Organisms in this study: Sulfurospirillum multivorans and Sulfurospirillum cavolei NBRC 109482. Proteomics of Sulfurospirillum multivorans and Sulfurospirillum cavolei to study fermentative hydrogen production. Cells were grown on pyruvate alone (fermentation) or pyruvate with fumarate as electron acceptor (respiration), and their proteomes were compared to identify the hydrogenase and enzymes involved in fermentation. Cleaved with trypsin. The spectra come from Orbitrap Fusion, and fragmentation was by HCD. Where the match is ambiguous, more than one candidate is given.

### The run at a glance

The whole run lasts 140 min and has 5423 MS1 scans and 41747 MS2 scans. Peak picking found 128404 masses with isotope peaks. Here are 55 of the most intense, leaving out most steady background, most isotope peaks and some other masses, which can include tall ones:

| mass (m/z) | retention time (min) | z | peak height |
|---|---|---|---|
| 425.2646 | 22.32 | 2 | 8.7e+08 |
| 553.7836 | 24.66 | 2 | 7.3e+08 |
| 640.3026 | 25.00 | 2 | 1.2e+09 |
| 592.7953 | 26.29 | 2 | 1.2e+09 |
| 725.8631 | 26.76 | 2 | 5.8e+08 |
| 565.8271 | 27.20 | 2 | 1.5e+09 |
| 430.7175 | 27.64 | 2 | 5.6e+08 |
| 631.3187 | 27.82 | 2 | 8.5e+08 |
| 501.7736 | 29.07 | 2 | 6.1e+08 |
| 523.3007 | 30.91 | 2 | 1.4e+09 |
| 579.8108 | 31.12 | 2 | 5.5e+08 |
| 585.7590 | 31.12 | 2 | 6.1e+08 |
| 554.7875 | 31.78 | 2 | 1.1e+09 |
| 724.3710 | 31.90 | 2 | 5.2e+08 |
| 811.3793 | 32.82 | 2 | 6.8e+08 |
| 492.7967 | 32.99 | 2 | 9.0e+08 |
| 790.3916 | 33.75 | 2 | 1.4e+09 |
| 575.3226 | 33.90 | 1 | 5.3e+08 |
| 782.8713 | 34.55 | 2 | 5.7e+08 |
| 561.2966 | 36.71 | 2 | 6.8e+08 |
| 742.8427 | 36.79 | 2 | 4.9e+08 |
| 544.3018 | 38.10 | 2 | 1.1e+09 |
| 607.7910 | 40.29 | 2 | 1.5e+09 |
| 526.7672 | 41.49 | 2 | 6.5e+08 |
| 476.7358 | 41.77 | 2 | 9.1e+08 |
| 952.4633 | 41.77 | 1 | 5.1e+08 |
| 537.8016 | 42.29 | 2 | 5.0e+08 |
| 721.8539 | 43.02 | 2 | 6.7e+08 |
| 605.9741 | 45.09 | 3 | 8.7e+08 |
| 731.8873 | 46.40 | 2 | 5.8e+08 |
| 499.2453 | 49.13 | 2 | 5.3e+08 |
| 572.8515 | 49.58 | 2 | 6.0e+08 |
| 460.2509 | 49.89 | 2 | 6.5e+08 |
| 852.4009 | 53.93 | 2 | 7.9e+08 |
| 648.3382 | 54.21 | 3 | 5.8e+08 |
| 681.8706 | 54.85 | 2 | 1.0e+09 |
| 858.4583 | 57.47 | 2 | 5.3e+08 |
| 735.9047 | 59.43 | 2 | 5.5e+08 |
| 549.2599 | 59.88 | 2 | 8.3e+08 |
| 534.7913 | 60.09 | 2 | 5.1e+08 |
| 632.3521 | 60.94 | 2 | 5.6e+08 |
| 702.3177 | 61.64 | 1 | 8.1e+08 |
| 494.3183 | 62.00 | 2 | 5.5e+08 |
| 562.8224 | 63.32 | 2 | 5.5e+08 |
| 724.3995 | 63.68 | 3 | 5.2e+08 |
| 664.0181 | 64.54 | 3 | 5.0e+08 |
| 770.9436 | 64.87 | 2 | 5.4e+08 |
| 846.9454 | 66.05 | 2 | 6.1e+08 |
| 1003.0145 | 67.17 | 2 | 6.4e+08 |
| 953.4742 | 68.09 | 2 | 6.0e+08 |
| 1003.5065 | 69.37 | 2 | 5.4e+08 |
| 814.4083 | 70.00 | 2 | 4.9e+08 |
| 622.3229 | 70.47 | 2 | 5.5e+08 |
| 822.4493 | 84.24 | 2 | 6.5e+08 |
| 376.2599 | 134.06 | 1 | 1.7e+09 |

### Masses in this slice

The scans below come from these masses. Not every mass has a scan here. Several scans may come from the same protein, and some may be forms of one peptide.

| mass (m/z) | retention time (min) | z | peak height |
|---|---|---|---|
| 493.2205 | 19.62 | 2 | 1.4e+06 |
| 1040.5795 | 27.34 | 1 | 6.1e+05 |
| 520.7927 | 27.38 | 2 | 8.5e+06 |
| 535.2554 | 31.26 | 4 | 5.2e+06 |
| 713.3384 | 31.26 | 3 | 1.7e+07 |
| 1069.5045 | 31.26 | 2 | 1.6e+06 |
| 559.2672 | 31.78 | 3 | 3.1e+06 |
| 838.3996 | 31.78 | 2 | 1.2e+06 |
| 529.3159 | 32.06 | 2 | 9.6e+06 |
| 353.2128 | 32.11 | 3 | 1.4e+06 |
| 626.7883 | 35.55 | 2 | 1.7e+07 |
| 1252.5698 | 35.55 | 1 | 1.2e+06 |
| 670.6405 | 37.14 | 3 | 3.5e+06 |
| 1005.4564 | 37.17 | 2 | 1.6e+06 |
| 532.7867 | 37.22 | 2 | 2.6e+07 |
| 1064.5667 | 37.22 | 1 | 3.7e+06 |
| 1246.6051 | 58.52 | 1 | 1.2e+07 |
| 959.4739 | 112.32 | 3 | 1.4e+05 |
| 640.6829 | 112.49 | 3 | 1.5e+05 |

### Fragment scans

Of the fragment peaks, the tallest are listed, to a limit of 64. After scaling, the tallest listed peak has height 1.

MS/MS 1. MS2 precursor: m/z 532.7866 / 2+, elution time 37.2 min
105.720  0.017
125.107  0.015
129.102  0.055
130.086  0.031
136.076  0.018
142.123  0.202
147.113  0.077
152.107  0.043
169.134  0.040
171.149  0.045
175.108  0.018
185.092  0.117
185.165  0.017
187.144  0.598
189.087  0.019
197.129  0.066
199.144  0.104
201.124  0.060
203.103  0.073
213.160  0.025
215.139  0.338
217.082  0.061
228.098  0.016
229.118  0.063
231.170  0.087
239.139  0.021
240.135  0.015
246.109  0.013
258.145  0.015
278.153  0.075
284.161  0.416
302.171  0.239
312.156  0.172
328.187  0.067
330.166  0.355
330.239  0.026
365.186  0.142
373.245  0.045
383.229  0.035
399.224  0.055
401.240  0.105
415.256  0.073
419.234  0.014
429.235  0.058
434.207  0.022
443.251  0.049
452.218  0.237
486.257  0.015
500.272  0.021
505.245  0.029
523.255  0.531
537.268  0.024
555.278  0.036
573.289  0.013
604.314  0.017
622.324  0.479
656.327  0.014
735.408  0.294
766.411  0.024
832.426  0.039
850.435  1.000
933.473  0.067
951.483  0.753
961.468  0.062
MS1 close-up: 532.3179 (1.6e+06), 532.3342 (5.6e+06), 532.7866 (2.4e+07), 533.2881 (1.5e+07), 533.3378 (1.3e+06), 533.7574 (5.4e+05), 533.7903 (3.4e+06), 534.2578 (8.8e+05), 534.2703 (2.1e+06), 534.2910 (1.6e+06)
Assignment: ITDLVASSMK (confidence 0.99)
Annotation:
105.720  0.017 "?"
125.107  0.015 "?"
129.102  0.055 "y1-18"
130.086  0.031 "y1-17"
136.076  0.018 "?"
142.123  0.202 "?"
147.113  0.077 "y1"
152.107  0.043 "?"
169.134  0.040 "?"
171.149  0.045 "?"
175.108  0.018 "?"
185.092  0.117 "?"
185.165  0.017 "int LV-28"
187.144  0.598 "a2"
189.087  0.019 "int TD-28"
197.129  0.066 "b2-18"
199.144  0.104 "?"
201.124  0.060 "int DL-28"
203.103  0.073 "?"
213.160  0.025 "int LV"
215.139  0.338 "b2"
217.082  0.061 "int TD"
228.098  0.016 "int ASS-18"
229.118  0.063 "int DL"
231.170  0.087 "?"
239.139  0.021 "?"
240.135  0.015 "int VAS-18"
246.109  0.013 "int ASS"
258.145  0.015 "int VAS"
278.153  0.075 "y2"
284.161  0.416 "?"
302.171  0.239 "a3"
312.156  0.172 "b3-18"
328.187  0.067 "int DLV"
330.166  0.355 "b3"
330.239  0.026 "?"
365.186  0.142 "y3"
373.245  0.045 "?"
383.229  0.035 "?"
399.224  0.055 "int DLVA"
401.240  0.105 "?"
415.256  0.073 "a4"
419.234  0.014 "?"
429.235  0.058 "int TDLV"
434.207  0.022 "y4-18"
443.251  0.049 "b4"
452.218  0.237 "y4"
486.257  0.015 "?"
500.272  0.021 "?"
505.245  0.029 "y5-18"
523.255  0.531 "y5"
537.268  0.024 "?"
555.278  0.036 "?"
573.289  0.013 "?"
604.314  0.017 "y6-18"
622.324  0.479 "y6"
656.327  0.014 "?"
735.408  0.294 "y7"
766.411  0.024 "?"
832.426  0.039 "y8-18"
850.435  1.000 "y8"
933.473  0.067 "y9-18"
951.483  0.753 "y9"
961.468  0.062 "?"

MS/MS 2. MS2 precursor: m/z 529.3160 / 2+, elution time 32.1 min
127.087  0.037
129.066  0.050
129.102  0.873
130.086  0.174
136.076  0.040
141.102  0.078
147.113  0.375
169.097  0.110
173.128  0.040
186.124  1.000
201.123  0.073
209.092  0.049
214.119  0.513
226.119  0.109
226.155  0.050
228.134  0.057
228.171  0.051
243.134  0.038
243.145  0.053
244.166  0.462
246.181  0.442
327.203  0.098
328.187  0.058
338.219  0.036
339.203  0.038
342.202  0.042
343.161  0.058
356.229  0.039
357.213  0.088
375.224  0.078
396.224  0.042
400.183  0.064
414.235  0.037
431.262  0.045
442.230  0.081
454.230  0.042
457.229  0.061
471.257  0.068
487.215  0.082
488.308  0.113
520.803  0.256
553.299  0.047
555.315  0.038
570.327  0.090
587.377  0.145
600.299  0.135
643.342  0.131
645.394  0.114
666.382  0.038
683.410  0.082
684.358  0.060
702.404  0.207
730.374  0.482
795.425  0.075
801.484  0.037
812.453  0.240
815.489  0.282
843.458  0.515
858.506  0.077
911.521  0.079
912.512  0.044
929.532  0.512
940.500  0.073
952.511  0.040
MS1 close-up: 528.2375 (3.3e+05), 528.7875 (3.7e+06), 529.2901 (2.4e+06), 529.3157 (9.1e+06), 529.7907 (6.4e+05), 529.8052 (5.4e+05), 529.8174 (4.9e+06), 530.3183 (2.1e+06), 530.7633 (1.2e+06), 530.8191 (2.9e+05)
Assignment: KNLDVLEVK (confidence 0.99)
Annotation:
127.087  0.037 "?"
129.066  0.050 "?"
129.102  0.873 "y1-18"
130.086  0.174 "y1-17"
136.076  0.040 "?"
141.102  0.078 "?"
147.113  0.375 "y1"
169.097  0.110 "?"
173.128  0.040 "?"
186.124  1.000 "?"
201.123  0.073 "?"
209.092  0.049 "?"
214.119  0.513 "?"
226.119  0.109 "b2-17"
226.155  0.050 "?"
228.134  0.057 "?"
228.171  0.051 "y2-18"
243.134  0.038 "?"
243.145  0.053 "b2"
244.166  0.462 "?"
246.181  0.442 "y2"
327.203  0.098 "?"
328.187  0.058 "int LDV"
338.219  0.036 "b3-18"
339.203  0.038 "b3-17"
342.202  0.042 "int VLE"
343.161  0.058 "int NLD"
356.229  0.039 "b3"
357.213  0.088 "y3-18"
375.224  0.078 "y3"
396.224  0.042 "?"
400.183  0.064 "?"
414.235  0.037 "?"
431.262  0.045 "?"
442.230  0.081 "int NLDV"
454.230  0.042 "b4-17"
457.229  0.061 "int DVLE"
471.257  0.068 "b4"
487.215  0.082 "?"
488.308  0.113 "y4"
520.803  0.256 "parent-17^2+"
553.299  0.047 "b5-17"
555.315  0.038 "?"
570.327  0.090 "b5"
587.377  0.145 "y5"
600.299  0.135 "?"
643.342  0.131 "?"
645.394  0.114 "?"
666.382  0.038 "b6-17"
683.410  0.082 "b6"
684.358  0.060 "?"
702.404  0.207 "y6"
730.374  0.482 "?"
795.425  0.075 "b7-17"
801.484  0.037 "?"
812.453  0.240 "b7"
815.489  0.282 "y7"
843.458  0.515 "?"
858.506  0.077 "?"
911.521  0.079 "b8"
912.512  0.044 "y8-17"
929.532  0.512 "y8"
940.500  0.073 "?"
952.511  0.040 "?"
Likely co-fragmented peptide: NVISLGNDPK (2+, m/z 528.79): b2 214.119, y2 244.166, b3 327.203, b4 414.235, y6 643.342, y7 730.374, y8 843.458

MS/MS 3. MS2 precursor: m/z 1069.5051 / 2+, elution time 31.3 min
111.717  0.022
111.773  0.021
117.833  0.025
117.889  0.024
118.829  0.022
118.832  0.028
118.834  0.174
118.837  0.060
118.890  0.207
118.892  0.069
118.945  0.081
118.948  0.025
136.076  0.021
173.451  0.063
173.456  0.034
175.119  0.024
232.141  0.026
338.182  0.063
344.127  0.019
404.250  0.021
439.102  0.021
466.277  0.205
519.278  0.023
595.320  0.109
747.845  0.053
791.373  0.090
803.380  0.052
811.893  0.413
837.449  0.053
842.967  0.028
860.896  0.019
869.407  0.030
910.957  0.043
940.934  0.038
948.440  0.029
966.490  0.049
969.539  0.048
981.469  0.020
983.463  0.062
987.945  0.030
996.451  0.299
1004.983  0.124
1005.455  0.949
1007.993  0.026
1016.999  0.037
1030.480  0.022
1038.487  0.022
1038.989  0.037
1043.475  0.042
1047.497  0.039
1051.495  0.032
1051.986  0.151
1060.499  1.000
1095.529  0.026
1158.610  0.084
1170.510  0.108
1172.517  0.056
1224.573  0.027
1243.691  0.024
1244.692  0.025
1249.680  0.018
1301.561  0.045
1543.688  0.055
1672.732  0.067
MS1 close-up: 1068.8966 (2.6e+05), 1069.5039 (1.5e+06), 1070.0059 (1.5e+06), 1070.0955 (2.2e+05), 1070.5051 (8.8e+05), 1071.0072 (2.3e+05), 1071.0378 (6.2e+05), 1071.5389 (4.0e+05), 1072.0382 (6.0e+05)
Assignment: ELGTDNQREEEIEEYRK (confidence 0.99)
Annotation:
111.717  0.022 "?"
111.773  0.021 "?"
117.833  0.025 "?"
117.889  0.024 "?"
118.829  0.022 "?"
118.832  0.028 "?"
118.834  0.174 "?"
118.837  0.060 "?"
118.890  0.207 "?"
118.892  0.069 "?"
118.945  0.081 "?"
118.948  0.025 "?"
136.076  0.021 "immonium Y"
173.451  0.063 "?"
173.456  0.034 "?"
175.119  0.024 "?"
232.141  0.026 "?"
338.182  0.063 "?"
344.127  0.019 "?"
404.250  0.021 "?"
439.102  0.021 "?"
466.277  0.205 "y3"
519.278  0.023 "?"
595.320  0.109 "y4"
747.845  0.053 "?"
791.373  0.090 "?"
803.380  0.052 "y12-17^2+"
811.893  0.413 "y12^2+"
837.449  0.053 "y6"
842.967  0.028 "?"
860.896  0.019 "y13-17^2+"
869.407  0.030 "y13^2+"
910.957  0.043 "?"
940.934  0.038 "?"
948.440  0.029 "y15^2+"
966.490  0.049 "y7"
969.539  0.048 "?"
981.469  0.020 "?"
983.463  0.062 "?"
987.945  0.030 "b16-17^2+"
996.451  0.299 "b16^2+"
1004.983  0.124 "y16^2+"
1005.455  0.949 "?"
1007.993  0.026 "?"
1016.999  0.037 "?"
1030.480  0.022 "?"
1038.487  0.022 "?"
1038.989  0.037 "?"
1043.475  0.042 "b9"
1047.497  0.039 "?"
1051.495  0.032 "?"
1051.986  0.151 "?"
1060.499  1.000 "parent-18^2+"
1095.529  0.026 "y8"
1158.610  0.084 "?"
1170.510  0.108 "?"
1172.517  0.056 "b10"
1224.573  0.027 "y9"
1243.691  0.024 "?"
1244.692  0.025 "?"
1249.680  0.018 "?"
1301.561  0.045 "b11"
1543.688  0.055 "b13"
1672.732  0.067 "b14"

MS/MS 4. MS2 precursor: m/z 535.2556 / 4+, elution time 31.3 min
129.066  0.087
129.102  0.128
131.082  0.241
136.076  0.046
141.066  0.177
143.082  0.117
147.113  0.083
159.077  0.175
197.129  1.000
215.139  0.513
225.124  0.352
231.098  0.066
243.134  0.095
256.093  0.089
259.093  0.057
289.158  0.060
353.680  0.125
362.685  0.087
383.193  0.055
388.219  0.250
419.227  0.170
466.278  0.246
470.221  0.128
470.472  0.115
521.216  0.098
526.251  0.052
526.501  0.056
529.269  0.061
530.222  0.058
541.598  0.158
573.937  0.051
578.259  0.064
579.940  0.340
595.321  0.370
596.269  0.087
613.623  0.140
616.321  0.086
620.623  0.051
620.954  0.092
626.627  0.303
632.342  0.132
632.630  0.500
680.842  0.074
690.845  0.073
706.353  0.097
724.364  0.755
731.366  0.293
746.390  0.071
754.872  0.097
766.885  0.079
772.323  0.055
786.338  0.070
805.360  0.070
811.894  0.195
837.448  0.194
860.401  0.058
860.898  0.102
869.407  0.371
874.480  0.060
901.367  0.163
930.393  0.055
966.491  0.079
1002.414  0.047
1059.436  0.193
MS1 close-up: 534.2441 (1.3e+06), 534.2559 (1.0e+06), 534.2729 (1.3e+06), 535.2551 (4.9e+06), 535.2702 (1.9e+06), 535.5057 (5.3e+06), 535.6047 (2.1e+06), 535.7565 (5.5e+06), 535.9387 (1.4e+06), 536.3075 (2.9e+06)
The same neutral mass as scan 3, at another charge and at about the same time. Shared peaks include that scan's y3, y4, y6, y7, y12^2+ and y13^2+.
Assignment: ELGTDNQREEEIEEYRK (confidence 0.99)
Annotation:
129.066  0.087 "?"
129.102  0.128 "y1-18"
131.082  0.241 "int GT-28"
136.076  0.046 "immonium Y"
141.066  0.177 "int GT-18"
143.082  0.117 "?"
147.113  0.083 "y1"
159.077  0.175 "int GT"
197.129  1.000 "?"
215.139  0.513 "a2"
225.124  0.352 "b2-18"
231.098  0.066 "int EE-28"
243.134  0.095 "b2"
256.093  0.089 "?"
259.093  0.057 "int EE"
289.158  0.060 "y4-18^2+"
353.680  0.125 "y5-18^2+"
362.685  0.087 "y5^2+"
383.193  0.055 "b4-18"
388.219  0.250 "?"
419.227  0.170 "y6^2+"
466.278  0.246 "y3"
470.221  0.128 "?"
470.472  0.115 "?"
521.216  0.098 "?"
526.251  0.052 "?"
526.501  0.056 "?"
529.269  0.061 "?"
530.222  0.058 "?"
541.598  0.158 "y12^3+"
573.937  0.051 "?"
578.259  0.064 "int EEYR"
579.940  0.340 "y13^3+"
595.321  0.370 "y4"
596.269  0.087 "?"
613.623  0.140 "y14^3+"
616.321  0.086 "?"
620.623  0.051 "?"
620.954  0.092 "?"
626.627  0.303 "?"
632.342  0.132 "?"
632.630  0.500 "y15^3+"
680.842  0.074 "?"
690.845  0.073 "y10^2+"
706.353  0.097 "y5-18"
724.364  0.755 "y5"
731.366  0.293 "?"
746.390  0.071 "?"
754.872  0.097 "y11^2+"
766.885  0.079 "?"
772.323  0.055 "?"
786.338  0.070 "?"
805.360  0.070 "?"
811.894  0.195 "y12^2+"
837.448  0.194 "y6"
860.401  0.058 "y13-18^2+"
860.898  0.102 "y13-17^2+"
869.407  0.371 "y13^2+"
874.480  0.060 "?"
901.367  0.163 "?"
930.393  0.055 "?"
966.491  0.079 "y7"
1002.414  0.047 "?"
1059.436  0.193 "?"

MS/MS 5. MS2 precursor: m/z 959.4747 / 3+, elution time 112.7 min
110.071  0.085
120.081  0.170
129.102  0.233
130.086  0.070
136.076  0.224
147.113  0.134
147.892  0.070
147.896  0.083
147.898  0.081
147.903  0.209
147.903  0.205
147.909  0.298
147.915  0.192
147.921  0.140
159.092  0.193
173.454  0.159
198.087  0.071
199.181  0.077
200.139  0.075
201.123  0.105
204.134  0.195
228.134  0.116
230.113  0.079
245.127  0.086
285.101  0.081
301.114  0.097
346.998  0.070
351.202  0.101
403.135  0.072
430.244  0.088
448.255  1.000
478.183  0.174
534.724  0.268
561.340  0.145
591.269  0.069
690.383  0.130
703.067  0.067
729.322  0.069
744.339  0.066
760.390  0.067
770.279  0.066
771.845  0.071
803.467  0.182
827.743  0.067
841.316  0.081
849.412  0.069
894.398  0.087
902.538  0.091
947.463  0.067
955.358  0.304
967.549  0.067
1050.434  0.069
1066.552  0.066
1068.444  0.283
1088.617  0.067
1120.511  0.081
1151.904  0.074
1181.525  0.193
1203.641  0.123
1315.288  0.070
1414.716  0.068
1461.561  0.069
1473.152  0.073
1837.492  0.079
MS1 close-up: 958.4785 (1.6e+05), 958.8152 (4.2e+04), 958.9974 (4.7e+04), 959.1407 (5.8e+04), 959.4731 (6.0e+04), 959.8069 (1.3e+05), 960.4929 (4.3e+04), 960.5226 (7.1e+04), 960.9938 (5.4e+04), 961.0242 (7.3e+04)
Assignment: M(+15.99)HPDSADANLIQSYLDWVIEIPFGK via the M+1 peak (confidence 0.70); or MH(+15.99)PDSADANLIQSYLDWVIEIPFGK via the M+1 peak (confidence 0.25)
Annotation, assuming the first:
110.071  0.085 "immonium H"
120.081  0.170 "immonium F"
129.102  0.233 "y1-18"
130.086  0.070 "y1-17"
136.076  0.224 "immonium Y"
147.113  0.134 "y1"
147.892  0.070 "?"
147.896  0.083 "?"
147.898  0.081 "?"
147.903  0.209 "?"
147.903  0.205 "?"
147.909  0.298 "?"
147.915  0.192 "?"
147.921  0.140 "?"
159.092  0.193 "immonium W"
173.454  0.159 "?"
198.087  0.071 "?"
199.181  0.077 "?"
200.139  0.075 "int NL-28"
201.123  0.105 "?"
204.134  0.195 "y2"
228.134  0.116 "int NL"
230.113  0.079 "?"
245.127  0.086 "int PF"
285.101  0.081 "b2"
301.114  0.097 "int DAN"
346.998  0.070 "?"
351.202  0.101 "y3"
403.135  0.072 "?"
430.244  0.088 "y4-18"
448.255  1.000 "y4"
478.183  0.174 "b9^2+"
534.724  0.268 "b10^2+"
561.340  0.145 "y5"
591.269  0.069 "b11^2+"
690.383  0.130 "y6"
703.067  0.067 "?"
729.322  0.069 "?"
744.339  0.066 "?"
760.390  0.067 "?"
770.279  0.066 "b7"
771.845  0.071 "?"
803.467  0.182 "y7"
827.743  0.067 "?"
841.316  0.081 "b8"
849.412  0.069 "?"
894.398  0.087 "b16^2+"
902.538  0.091 "y8"
947.463  0.067 "?"
955.358  0.304 "b9"
967.549  0.067 "?"
1050.434  0.069 "b10-18"
1066.552  0.066 "?"
1068.444  0.283 "b10"
1088.617  0.067 "y9"
1120.511  0.081 "?"
1151.904  0.074 "?"
1181.525  0.193 "b11"
1203.641  0.123 "y10"
1315.288  0.070 "?"
1414.716  0.068 "?"
1461.561  0.069 "?"
1473.152  0.073 "?"
1837.492  0.079 "?"

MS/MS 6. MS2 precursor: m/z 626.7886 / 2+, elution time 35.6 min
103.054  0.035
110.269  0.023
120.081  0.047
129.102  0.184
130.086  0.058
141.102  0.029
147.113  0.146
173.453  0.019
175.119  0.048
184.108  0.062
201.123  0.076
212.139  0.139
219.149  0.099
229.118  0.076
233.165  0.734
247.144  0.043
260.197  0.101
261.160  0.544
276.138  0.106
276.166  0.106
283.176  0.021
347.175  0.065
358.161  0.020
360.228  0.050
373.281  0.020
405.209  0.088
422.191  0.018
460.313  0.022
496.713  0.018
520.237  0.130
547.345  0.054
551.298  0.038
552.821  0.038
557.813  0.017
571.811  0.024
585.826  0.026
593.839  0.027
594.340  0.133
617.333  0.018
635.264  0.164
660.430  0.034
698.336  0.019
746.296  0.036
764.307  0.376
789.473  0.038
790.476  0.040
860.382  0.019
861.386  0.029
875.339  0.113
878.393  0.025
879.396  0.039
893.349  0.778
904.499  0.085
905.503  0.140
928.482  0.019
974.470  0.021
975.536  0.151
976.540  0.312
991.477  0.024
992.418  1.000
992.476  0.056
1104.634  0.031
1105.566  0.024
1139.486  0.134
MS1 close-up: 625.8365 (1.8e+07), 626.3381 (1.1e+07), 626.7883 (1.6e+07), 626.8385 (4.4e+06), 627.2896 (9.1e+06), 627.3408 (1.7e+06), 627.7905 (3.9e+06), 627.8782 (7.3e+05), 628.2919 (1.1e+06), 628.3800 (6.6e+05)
Assignment: LFVEEDDETR (confidence 0.99)
Annotation:
103.054  0.035 "?"
110.269  0.023 "?"
120.081  0.047 "immonium F"
129.102  0.184 "?"
130.086  0.058 "?"
141.102  0.029 "?"
147.113  0.146 "?"
173.453  0.019 "?"
175.119  0.048 "y1"
184.108  0.062 "?"
201.123  0.076 "int VE-28"
212.139  0.139 "?"
219.149  0.099 "int FV-28"
229.118  0.076 "int VE"
233.165  0.734 "a2"
247.144  0.043 "int FV"
260.197  0.101 "?"
261.160  0.544 "b2"
276.138  0.106 "?"
276.166  0.106 "y2"
283.176  0.021 "?"
347.175  0.065 "?"
358.161  0.020 "int VEE"
360.228  0.050 "b3"
373.281  0.020 "?"
405.209  0.088 "y3"
422.191  0.018 "?"
460.313  0.022 "?"
496.713  0.018 "y8^2+"
520.237  0.130 "y4"
547.345  0.054 "?"
551.298  0.038 "?"
552.821  0.038 "?"
557.813  0.017 "?"
571.811  0.024 "?"
585.826  0.026 "?"
593.839  0.027 "?"
594.340  0.133 "?"
617.333  0.018 "?"
635.264  0.164 "y5"
660.430  0.034 "?"
698.336  0.019 "?"
746.296  0.036 "y6-18"
764.307  0.376 "y6"
789.473  0.038 "?"
790.476  0.040 "?"
860.382  0.019 "?"
861.386  0.029 "?"
875.339  0.113 "y7-18"
878.393  0.025 "?"
879.396  0.039 "?"
893.349  0.778 "y7"
904.499  0.085 "?"
905.503  0.140 "?"
928.482  0.019 "?"
974.470  0.021 "?"
975.536  0.151 "?"
976.540  0.312 "?"
991.477  0.024 "?"
992.418  1.000 "y8"
992.476  0.056 "?"
1104.634  0.031 "?"
1105.566  0.024 "?"
1139.486  0.134 "y9"

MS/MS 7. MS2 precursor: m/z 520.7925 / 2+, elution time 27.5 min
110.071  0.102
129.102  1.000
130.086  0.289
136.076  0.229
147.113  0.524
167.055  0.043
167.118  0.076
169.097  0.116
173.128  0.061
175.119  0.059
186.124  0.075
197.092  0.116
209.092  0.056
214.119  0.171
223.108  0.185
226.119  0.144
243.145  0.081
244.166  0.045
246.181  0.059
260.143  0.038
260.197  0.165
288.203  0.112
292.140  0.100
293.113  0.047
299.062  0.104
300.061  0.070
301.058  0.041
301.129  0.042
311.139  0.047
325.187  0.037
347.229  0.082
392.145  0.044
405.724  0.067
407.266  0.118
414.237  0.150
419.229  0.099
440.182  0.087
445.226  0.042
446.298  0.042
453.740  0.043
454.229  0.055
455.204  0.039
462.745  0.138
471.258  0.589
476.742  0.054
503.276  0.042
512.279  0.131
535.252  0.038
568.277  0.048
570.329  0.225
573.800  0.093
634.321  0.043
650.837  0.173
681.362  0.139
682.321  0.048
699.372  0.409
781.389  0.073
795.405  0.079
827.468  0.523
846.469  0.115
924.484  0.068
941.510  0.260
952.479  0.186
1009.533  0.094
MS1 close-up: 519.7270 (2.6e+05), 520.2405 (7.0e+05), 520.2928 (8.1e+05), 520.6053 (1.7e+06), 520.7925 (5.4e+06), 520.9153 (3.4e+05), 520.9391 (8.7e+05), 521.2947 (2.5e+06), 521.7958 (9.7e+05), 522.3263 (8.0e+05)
Assignment: VNKEYFLK (confidence 0.99)
Annotation:
110.071  0.102 "?"
129.102  1.000 "y1-18"
130.086  0.289 "y1-17"
136.076  0.229 "immonium Y"
147.113  0.524 "y1"
167.055  0.043 "?"
167.118  0.076 "?"
169.097  0.116 "?"
173.128  0.061 "?"
175.119  0.059 "?"
186.124  0.075 "a2"
197.092  0.116 "b2-17"
209.092  0.056 "?"
214.119  0.171 "b2"
223.108  0.185 "?"
226.119  0.144 "?"
243.145  0.081 "int NK"
244.166  0.045 "?"
246.181  0.059 "?"
260.143  0.038 "?"
260.197  0.165 "y2"
288.203  0.112 "?"
292.140  0.100 "?"
293.113  0.047 "int EY"
299.062  0.104 "?"
300.061  0.070 "?"
301.058  0.041 "?"
301.129  0.042 "?"
311.139  0.047 "int YF"
325.187  0.037 "b3-17"
347.229  0.082 "?"
392.145  0.044 "?"
405.724  0.067 "y6-17^2+"
407.266  0.118 "y3"
414.237  0.150 "y6^2+"
419.229  0.099 "?"
440.182  0.087 "int EYF"
445.226  0.042 "?"
446.298  0.042 "?"
453.740  0.043 "?"
454.229  0.055 "b4-17"
455.204  0.039 "?"
462.745  0.138 "y7-17^2+"
471.258  0.589 "b4"
476.742  0.054 "?"
503.276  0.042 "?"
512.279  0.131 "parent-17^2+"
535.252  0.038 "int NKEY"
568.277  0.048 "int KEYF"
570.329  0.225 "y4"
573.800  0.093 "?"
634.321  0.043 "b5"
650.837  0.173 "?"
681.362  0.139 "y5-18"
682.321  0.048 "?"
699.372  0.409 "y5"
781.389  0.073 "b6"
795.405  0.079 "?"
827.468  0.523 "y6"
846.469  0.115 "?"
924.484  0.068 "y7-17"
941.510  0.260 "y7"
952.479  0.186 "?"
1009.533  0.094 "?"
Likely co-fragmented peptide: KMPGHYGNTQVTVK (3+, m/z 520.60): y2 246.181, b2 260.143, y3 347.229, y4 446.298, y8 846.469, y9 1009.533

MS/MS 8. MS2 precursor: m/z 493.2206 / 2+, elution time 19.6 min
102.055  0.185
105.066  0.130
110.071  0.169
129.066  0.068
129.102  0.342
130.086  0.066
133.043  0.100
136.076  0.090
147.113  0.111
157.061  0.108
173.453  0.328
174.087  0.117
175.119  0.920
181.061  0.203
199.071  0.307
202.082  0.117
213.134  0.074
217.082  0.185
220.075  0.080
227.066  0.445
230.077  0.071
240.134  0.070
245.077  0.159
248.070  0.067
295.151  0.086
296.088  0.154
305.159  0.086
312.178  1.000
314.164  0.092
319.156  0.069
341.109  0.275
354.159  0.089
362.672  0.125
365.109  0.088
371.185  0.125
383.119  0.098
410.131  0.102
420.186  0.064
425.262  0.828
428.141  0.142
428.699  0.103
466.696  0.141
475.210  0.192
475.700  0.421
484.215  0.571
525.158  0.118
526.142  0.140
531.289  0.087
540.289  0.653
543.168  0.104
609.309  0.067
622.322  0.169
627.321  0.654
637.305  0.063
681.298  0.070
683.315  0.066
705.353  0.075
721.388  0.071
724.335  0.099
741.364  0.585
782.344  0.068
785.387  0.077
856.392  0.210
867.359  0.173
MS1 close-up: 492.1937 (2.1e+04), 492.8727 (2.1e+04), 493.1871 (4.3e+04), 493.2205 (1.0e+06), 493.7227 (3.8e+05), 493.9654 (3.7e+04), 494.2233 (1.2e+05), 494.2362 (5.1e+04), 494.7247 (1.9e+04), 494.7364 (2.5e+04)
Assignment: EDNSDIHR (confidence 0.99)
Annotation:
102.055  0.185 "a1"
105.066  0.130 "?"
110.071  0.169 "immonium H"
129.066  0.068 "?"
129.102  0.342 "?"
130.086  0.066 "?"
133.043  0.100 "?"
136.076  0.090 "?"
147.113  0.111 "?"
157.061  0.108 "?"
173.453  0.328 "?"
174.087  0.117 "int NS-28"
175.119  0.920 "y1"
181.061  0.203 "?"
199.071  0.307 "?"
202.082  0.117 "int NS"
213.134  0.074 "?"
217.082  0.185 "a2"
220.075  0.080 "?"
227.066  0.445 "b2-18"
230.077  0.071 "int DN"
240.134  0.070 "?"
245.077  0.159 "b2"
248.070  0.067 "?"
295.151  0.086 "y2-17"
296.088  0.154 "?"
305.159  0.086 "y5-18^2+"
312.178  1.000 "y2"
314.164  0.092 "y5^2+"
319.156  0.069 "?"
341.109  0.275 "b3-18"
354.159  0.089 "?"
362.672  0.125 "y6-17^2+"
365.109  0.088 "?"
371.185  0.125 "y6^2+"
383.119  0.098 "?"
410.131  0.102 "?"
420.186  0.064 "y7-17^2+"
425.262  0.828 "y3"
428.141  0.142 "b4-18"
428.699  0.103 "y7^2+"
466.696  0.141 "?"
475.210  0.192 "?"
475.700  0.421 "?"
484.215  0.571 "parent-18^2+"
525.158  0.118 "?"
526.142  0.140 "?"
531.289  0.087 "?"
540.289  0.653 "y4"
543.168  0.104 "b5-18"
609.309  0.067 "y5-18"
622.322  0.169 "?"
627.321  0.654 "y5"
637.305  0.063 "?"
681.298  0.070 "?"
683.315  0.066 "?"
705.353  0.075 "?"
721.388  0.071 "?"
724.335  0.099 "y6-17"
741.364  0.585 "y6"
782.344  0.068 "?"
785.387  0.077 "?"
856.392  0.210 "y7"
867.359  0.173 "?"

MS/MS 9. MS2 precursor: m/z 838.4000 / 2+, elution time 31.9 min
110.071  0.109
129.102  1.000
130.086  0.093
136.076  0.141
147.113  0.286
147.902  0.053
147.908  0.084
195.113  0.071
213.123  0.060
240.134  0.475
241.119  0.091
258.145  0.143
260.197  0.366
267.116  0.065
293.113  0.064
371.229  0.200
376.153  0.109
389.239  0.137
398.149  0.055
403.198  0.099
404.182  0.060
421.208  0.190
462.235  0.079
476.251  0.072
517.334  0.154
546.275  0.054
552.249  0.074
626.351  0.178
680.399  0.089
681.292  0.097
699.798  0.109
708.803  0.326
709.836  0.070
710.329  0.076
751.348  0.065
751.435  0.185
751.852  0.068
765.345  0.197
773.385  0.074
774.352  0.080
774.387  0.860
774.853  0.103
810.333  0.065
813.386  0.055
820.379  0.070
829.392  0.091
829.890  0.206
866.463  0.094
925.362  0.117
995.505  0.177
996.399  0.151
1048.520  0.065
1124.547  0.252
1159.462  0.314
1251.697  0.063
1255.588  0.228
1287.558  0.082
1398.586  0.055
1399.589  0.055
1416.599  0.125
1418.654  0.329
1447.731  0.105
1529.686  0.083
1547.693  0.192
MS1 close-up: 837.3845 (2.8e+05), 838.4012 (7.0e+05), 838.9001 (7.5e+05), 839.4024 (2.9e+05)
Assignment: KEYMEEDAYKEIK (confidence 0.99)
Annotation:
110.071  0.109 "?"
129.102  1.000 "y1-18"
130.086  0.093 "y1-17"
136.076  0.141 "immonium Y"
147.113  0.286 "y1"
147.902  0.053 "?"
147.908  0.084 "?"
195.113  0.071 "?"
213.123  0.060 "?"
240.134  0.475 "b2-18"
241.119  0.091 "b2-17"
258.145  0.143 "b2"
260.197  0.366 "y2"
267.116  0.065 "?"
293.113  0.064 "int EY"
371.229  0.200 "y3-18"
376.153  0.109 "?"
389.239  0.137 "y3"
398.149  0.055 "?"
403.198  0.099 "b3-18"
404.182  0.060 "b3-17"
421.208  0.190 "b3"
462.235  0.079 "?"
476.251  0.072 "?"
517.334  0.154 "y4"
546.275  0.054 "?"
552.249  0.074 "b4"
626.351  0.178 "?"
680.399  0.089 "y5"
681.292  0.097 "b5"
699.798  0.109 "b11-18^2+"
708.803  0.326 "b11^2+"
709.836  0.070 "y11^2+"
710.329  0.076 "?"
751.348  0.065 "?"
751.435  0.185 "y6"
751.852  0.068 "?"
765.345  0.197 "b12^2+"
773.385  0.074 "?"
774.352  0.080 "y12^2+"
774.387  0.860 "?"
774.853  0.103 "y12^2+ iso1"
810.333  0.065 "b6"
813.386  0.055 "?"
820.379  0.070 "?"
829.392  0.091 "parent-18^2+"
829.890  0.206 "parent-17^2+"
866.463  0.094 "y7"
925.362  0.117 "b7"
995.505  0.177 "y8"
996.399  0.151 "b8"
1048.520  0.065 "?"
1124.547  0.252 "y9"
1159.462  0.314 "b9"
1251.697  0.063 "?"
1255.588  0.228 "y10"
1287.558  0.082 "b10"
1398.586  0.055 "b11-18"
1399.589  0.055 "b11-18 iso1"
1416.599  0.125 "b11"
1418.654  0.329 "y11"
1447.731  0.105 "?"
1529.686  0.083 "b12"
1547.693  0.192 "y12"

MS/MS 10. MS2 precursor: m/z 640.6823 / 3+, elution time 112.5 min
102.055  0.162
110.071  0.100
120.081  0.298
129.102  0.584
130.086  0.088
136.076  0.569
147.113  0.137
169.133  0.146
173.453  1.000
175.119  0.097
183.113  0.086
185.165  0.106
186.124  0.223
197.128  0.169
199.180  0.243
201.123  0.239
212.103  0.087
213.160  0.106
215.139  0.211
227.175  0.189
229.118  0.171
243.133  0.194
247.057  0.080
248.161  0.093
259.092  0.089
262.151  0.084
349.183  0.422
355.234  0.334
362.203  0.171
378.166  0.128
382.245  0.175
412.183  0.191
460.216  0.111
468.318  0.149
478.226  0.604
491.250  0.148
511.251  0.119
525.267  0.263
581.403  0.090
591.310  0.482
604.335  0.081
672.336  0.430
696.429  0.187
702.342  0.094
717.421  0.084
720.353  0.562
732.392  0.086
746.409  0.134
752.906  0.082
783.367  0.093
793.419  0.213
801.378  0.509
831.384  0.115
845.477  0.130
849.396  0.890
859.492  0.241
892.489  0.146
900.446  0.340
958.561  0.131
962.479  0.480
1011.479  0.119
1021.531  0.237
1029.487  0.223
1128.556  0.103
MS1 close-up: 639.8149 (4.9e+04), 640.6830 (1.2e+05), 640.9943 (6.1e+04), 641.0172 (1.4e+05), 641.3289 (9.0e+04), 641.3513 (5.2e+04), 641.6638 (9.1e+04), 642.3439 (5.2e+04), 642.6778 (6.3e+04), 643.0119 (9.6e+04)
Assignment: LLQIIDYVIEEIESSR (confidence 0.50); or LLQLIDYVIEEIESSR (confidence 0.50)
Annotation, assuming the first:
102.055  0.162 "immonium E"
110.071  0.100 "?"
120.081  0.298 "?"
129.102  0.584 "?"
130.086  0.088 "?"
136.076  0.569 "immonium Y"
147.113  0.137 "?"
169.133  0.146 "?"
173.453  1.000 "?"
175.119  0.097 "y1"
183.113  0.086 "?"
185.165  0.106 "int VI-28"
186.124  0.223 "?"
197.128  0.169 "?"
199.180  0.243 "a2"
201.123  0.239 "int ID-28"
212.103  0.087 "?"
213.160  0.106 "int VI"
215.139  0.211 "int IE-28"
227.175  0.189 "b2"
229.118  0.171 "int ID"
243.133  0.194 "int IE"
247.057  0.080 "?"
248.161  0.093 "?"
259.092  0.089 "int EE"
262.151  0.084 "y2"
349.183  0.422 "y3"
355.234  0.334 "b3"
362.203  0.171 "?"
378.166  0.128 "int DYV"
382.245  0.175 "?"
412.183  0.191 "?"
460.216  0.111 "y4-18"
468.318  0.149 "b4"
478.226  0.604 "y4"
491.250  0.148 "int IDYV"
511.251  0.119 "?"
525.267  0.263 "?"
581.403  0.090 "b5"
591.310  0.482 "y5"
604.335  0.081 "?"
672.336  0.430 "?"
696.429  0.187 "b6"
702.342  0.094 "y6-18"
717.421  0.084 "?"
720.353  0.562 "y6"
732.392  0.086 "?"
746.409  0.134 "?"
752.906  0.082 "?"
783.367  0.093 "?"
793.419  0.213 "?"
801.378  0.509 "?"
831.384  0.115 "y7-18"
845.477  0.130 "?"
849.396  0.890 "y7"
859.492  0.241 "b7"
892.489  0.146 "?"
900.446  0.340 "?"
958.561  0.131 "b8"
962.479  0.480 "y8"
1011.479  0.119 "?"
1021.531  0.237 "?"
1029.487  0.223 "?"
1128.556  0.103 "?"
Likely co-fragmented peptide: GKPVPNAEVEVEFYNTK (3+, m/z 641.00): y1 147.113, b2 186.124, y2 248.161, y3 362.203, b4 382.245, y4 525.267, y5 672.336, b8 793.419, y6 801.378, b9 892.489, y7 900.446, b10 1021.531, y8 1029.487, y9 1128.556

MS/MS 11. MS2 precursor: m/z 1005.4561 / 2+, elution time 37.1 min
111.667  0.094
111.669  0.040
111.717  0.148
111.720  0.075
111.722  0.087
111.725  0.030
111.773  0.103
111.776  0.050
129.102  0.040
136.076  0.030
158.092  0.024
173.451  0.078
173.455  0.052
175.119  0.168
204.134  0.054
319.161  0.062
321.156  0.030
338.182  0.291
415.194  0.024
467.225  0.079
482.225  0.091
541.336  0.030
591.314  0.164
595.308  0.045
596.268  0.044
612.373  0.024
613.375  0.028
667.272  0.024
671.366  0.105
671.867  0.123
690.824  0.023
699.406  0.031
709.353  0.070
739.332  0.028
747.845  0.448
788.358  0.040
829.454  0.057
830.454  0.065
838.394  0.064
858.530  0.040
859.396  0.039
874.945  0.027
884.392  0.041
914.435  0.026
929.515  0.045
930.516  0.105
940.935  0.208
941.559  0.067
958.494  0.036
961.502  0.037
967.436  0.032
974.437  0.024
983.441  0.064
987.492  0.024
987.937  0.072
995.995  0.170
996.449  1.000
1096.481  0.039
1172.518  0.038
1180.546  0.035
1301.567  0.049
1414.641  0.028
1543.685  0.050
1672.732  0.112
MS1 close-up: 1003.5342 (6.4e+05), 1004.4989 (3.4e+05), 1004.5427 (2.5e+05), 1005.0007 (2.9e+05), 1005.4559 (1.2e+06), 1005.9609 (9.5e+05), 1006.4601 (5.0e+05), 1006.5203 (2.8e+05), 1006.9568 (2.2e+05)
Compared with scan 4, this peptide measures about 128.10 Da lighter. Shifted by that mass: scan 4's y3 to 338.182 (y2 here), y4 to 467.225 (y3 here), y5 to 596.268 (y4 here), y6 to 709.353 (y5 here), y7 to 838.394 (y6 here).
Assignment: ELGTDNQREEEIEEYR (confidence 0.99)
Annotation:
111.667  0.094 "?"
111.669  0.040 "?"
111.717  0.148 "?"
111.720  0.075 "?"
111.722  0.087 "?"
111.725  0.030 "?"
111.773  0.103 "?"
111.776  0.050 "?"
129.102  0.040 "?"
136.076  0.030 "immonium Y"
158.092  0.024 "y1-17"
173.451  0.078 "?"
173.455  0.052 "?"
175.119  0.168 "y1"
204.134  0.054 "?"
319.161  0.062 "?"
321.156  0.030 "y2-17"
338.182  0.291 "y2"
415.194  0.024 "int REE"
467.225  0.079 "y3"
482.225  0.091 "?"
541.336  0.030 "?"
591.314  0.164 "?"
595.308  0.045 "?"
596.268  0.044 "y4"
612.373  0.024 "?"
613.375  0.028 "?"
667.272  0.024 "?"
671.366  0.105 "?"
671.867  0.123 "?"
690.824  0.023 "y10^2+"
699.406  0.031 "?"
709.353  0.070 "y5"
739.332  0.028 "y11-17^2+"
747.845  0.448 "y11^2+"
788.358  0.040 "?"
829.454  0.057 "?"
830.454  0.065 "?"
838.394  0.064 "y6"
858.530  0.040 "?"
859.396  0.039 "?"
874.945  0.027 "?"
884.392  0.041 "y14^2+"
914.435  0.026 "b8"
929.515  0.045 "?"
930.516  0.105 "?"
940.935  0.208 "y15^2+"
941.559  0.067 "?"
958.494  0.036 "?"
961.502  0.037 "?"
967.436  0.032 "y7"
974.437  0.024 "?"
983.441  0.064 "?"
987.492  0.024 "?"
987.937  0.072 "?"
995.995  0.170 "?"
996.449  1.000 "parent-18^2+"
1096.481  0.039 "y8"
1172.518  0.038 "b10"
1180.546  0.035 "?"
1301.567  0.049 "b11"
1414.641  0.028 "b12"
1543.685  0.050 "b13"
1672.732  0.112 "b14"

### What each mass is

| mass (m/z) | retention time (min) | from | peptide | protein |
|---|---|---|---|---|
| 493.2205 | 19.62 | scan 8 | EDNSDIHR | lon |
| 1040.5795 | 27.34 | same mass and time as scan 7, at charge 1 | VNKEYFLK | lon |
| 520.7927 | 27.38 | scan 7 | VNKEYFLK | lon |
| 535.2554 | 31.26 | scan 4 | ELGTDNQREEEIEEYRK | lon |
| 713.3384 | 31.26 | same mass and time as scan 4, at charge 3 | ELGTDNQREEEIEEYRK | lon |
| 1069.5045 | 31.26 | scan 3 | ELGTDNQREEEIEEYRK | lon |
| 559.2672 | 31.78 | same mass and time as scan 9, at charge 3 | KEYMEEDAYKEIK | lon |
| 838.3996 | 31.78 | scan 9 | KEYMEEDAYKEIK | lon |
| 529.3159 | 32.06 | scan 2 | KNLDVLEVK | lon |
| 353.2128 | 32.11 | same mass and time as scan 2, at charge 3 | KNLDVLEVK | lon |
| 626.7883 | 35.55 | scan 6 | LFVEEDDETR | lon |
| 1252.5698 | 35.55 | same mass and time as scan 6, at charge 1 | LFVEEDDETR | lon |
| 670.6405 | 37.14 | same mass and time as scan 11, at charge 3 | ELGTDNQREEEIEEYR | lon |
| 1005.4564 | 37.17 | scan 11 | ELGTDNQREEEIEEYR | lon |
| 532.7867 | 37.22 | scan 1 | ITDLVASSMK | lon |
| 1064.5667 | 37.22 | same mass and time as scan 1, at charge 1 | ITDLVASSMK | lon |
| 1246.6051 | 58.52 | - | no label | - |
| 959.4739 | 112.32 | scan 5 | M(+15.99)HPDSADANLIQSYLDWVIEIPFGK via the M+1 peak (site uncertain) | lon |
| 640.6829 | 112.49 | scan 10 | LLQIIDYVIEEIESSR (I or L uncertain) | lon |

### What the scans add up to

- Scans 1, 2, 3, 4, 5, 6, 7, 8, 9, 10 and 11: 10 peptides of Lon protease (lon, A0AA86AM78). These scans cover residues 158-175, 184-209, 225-232, 241-257, 263-275, 284-308 and 312-320 of its 807 residues.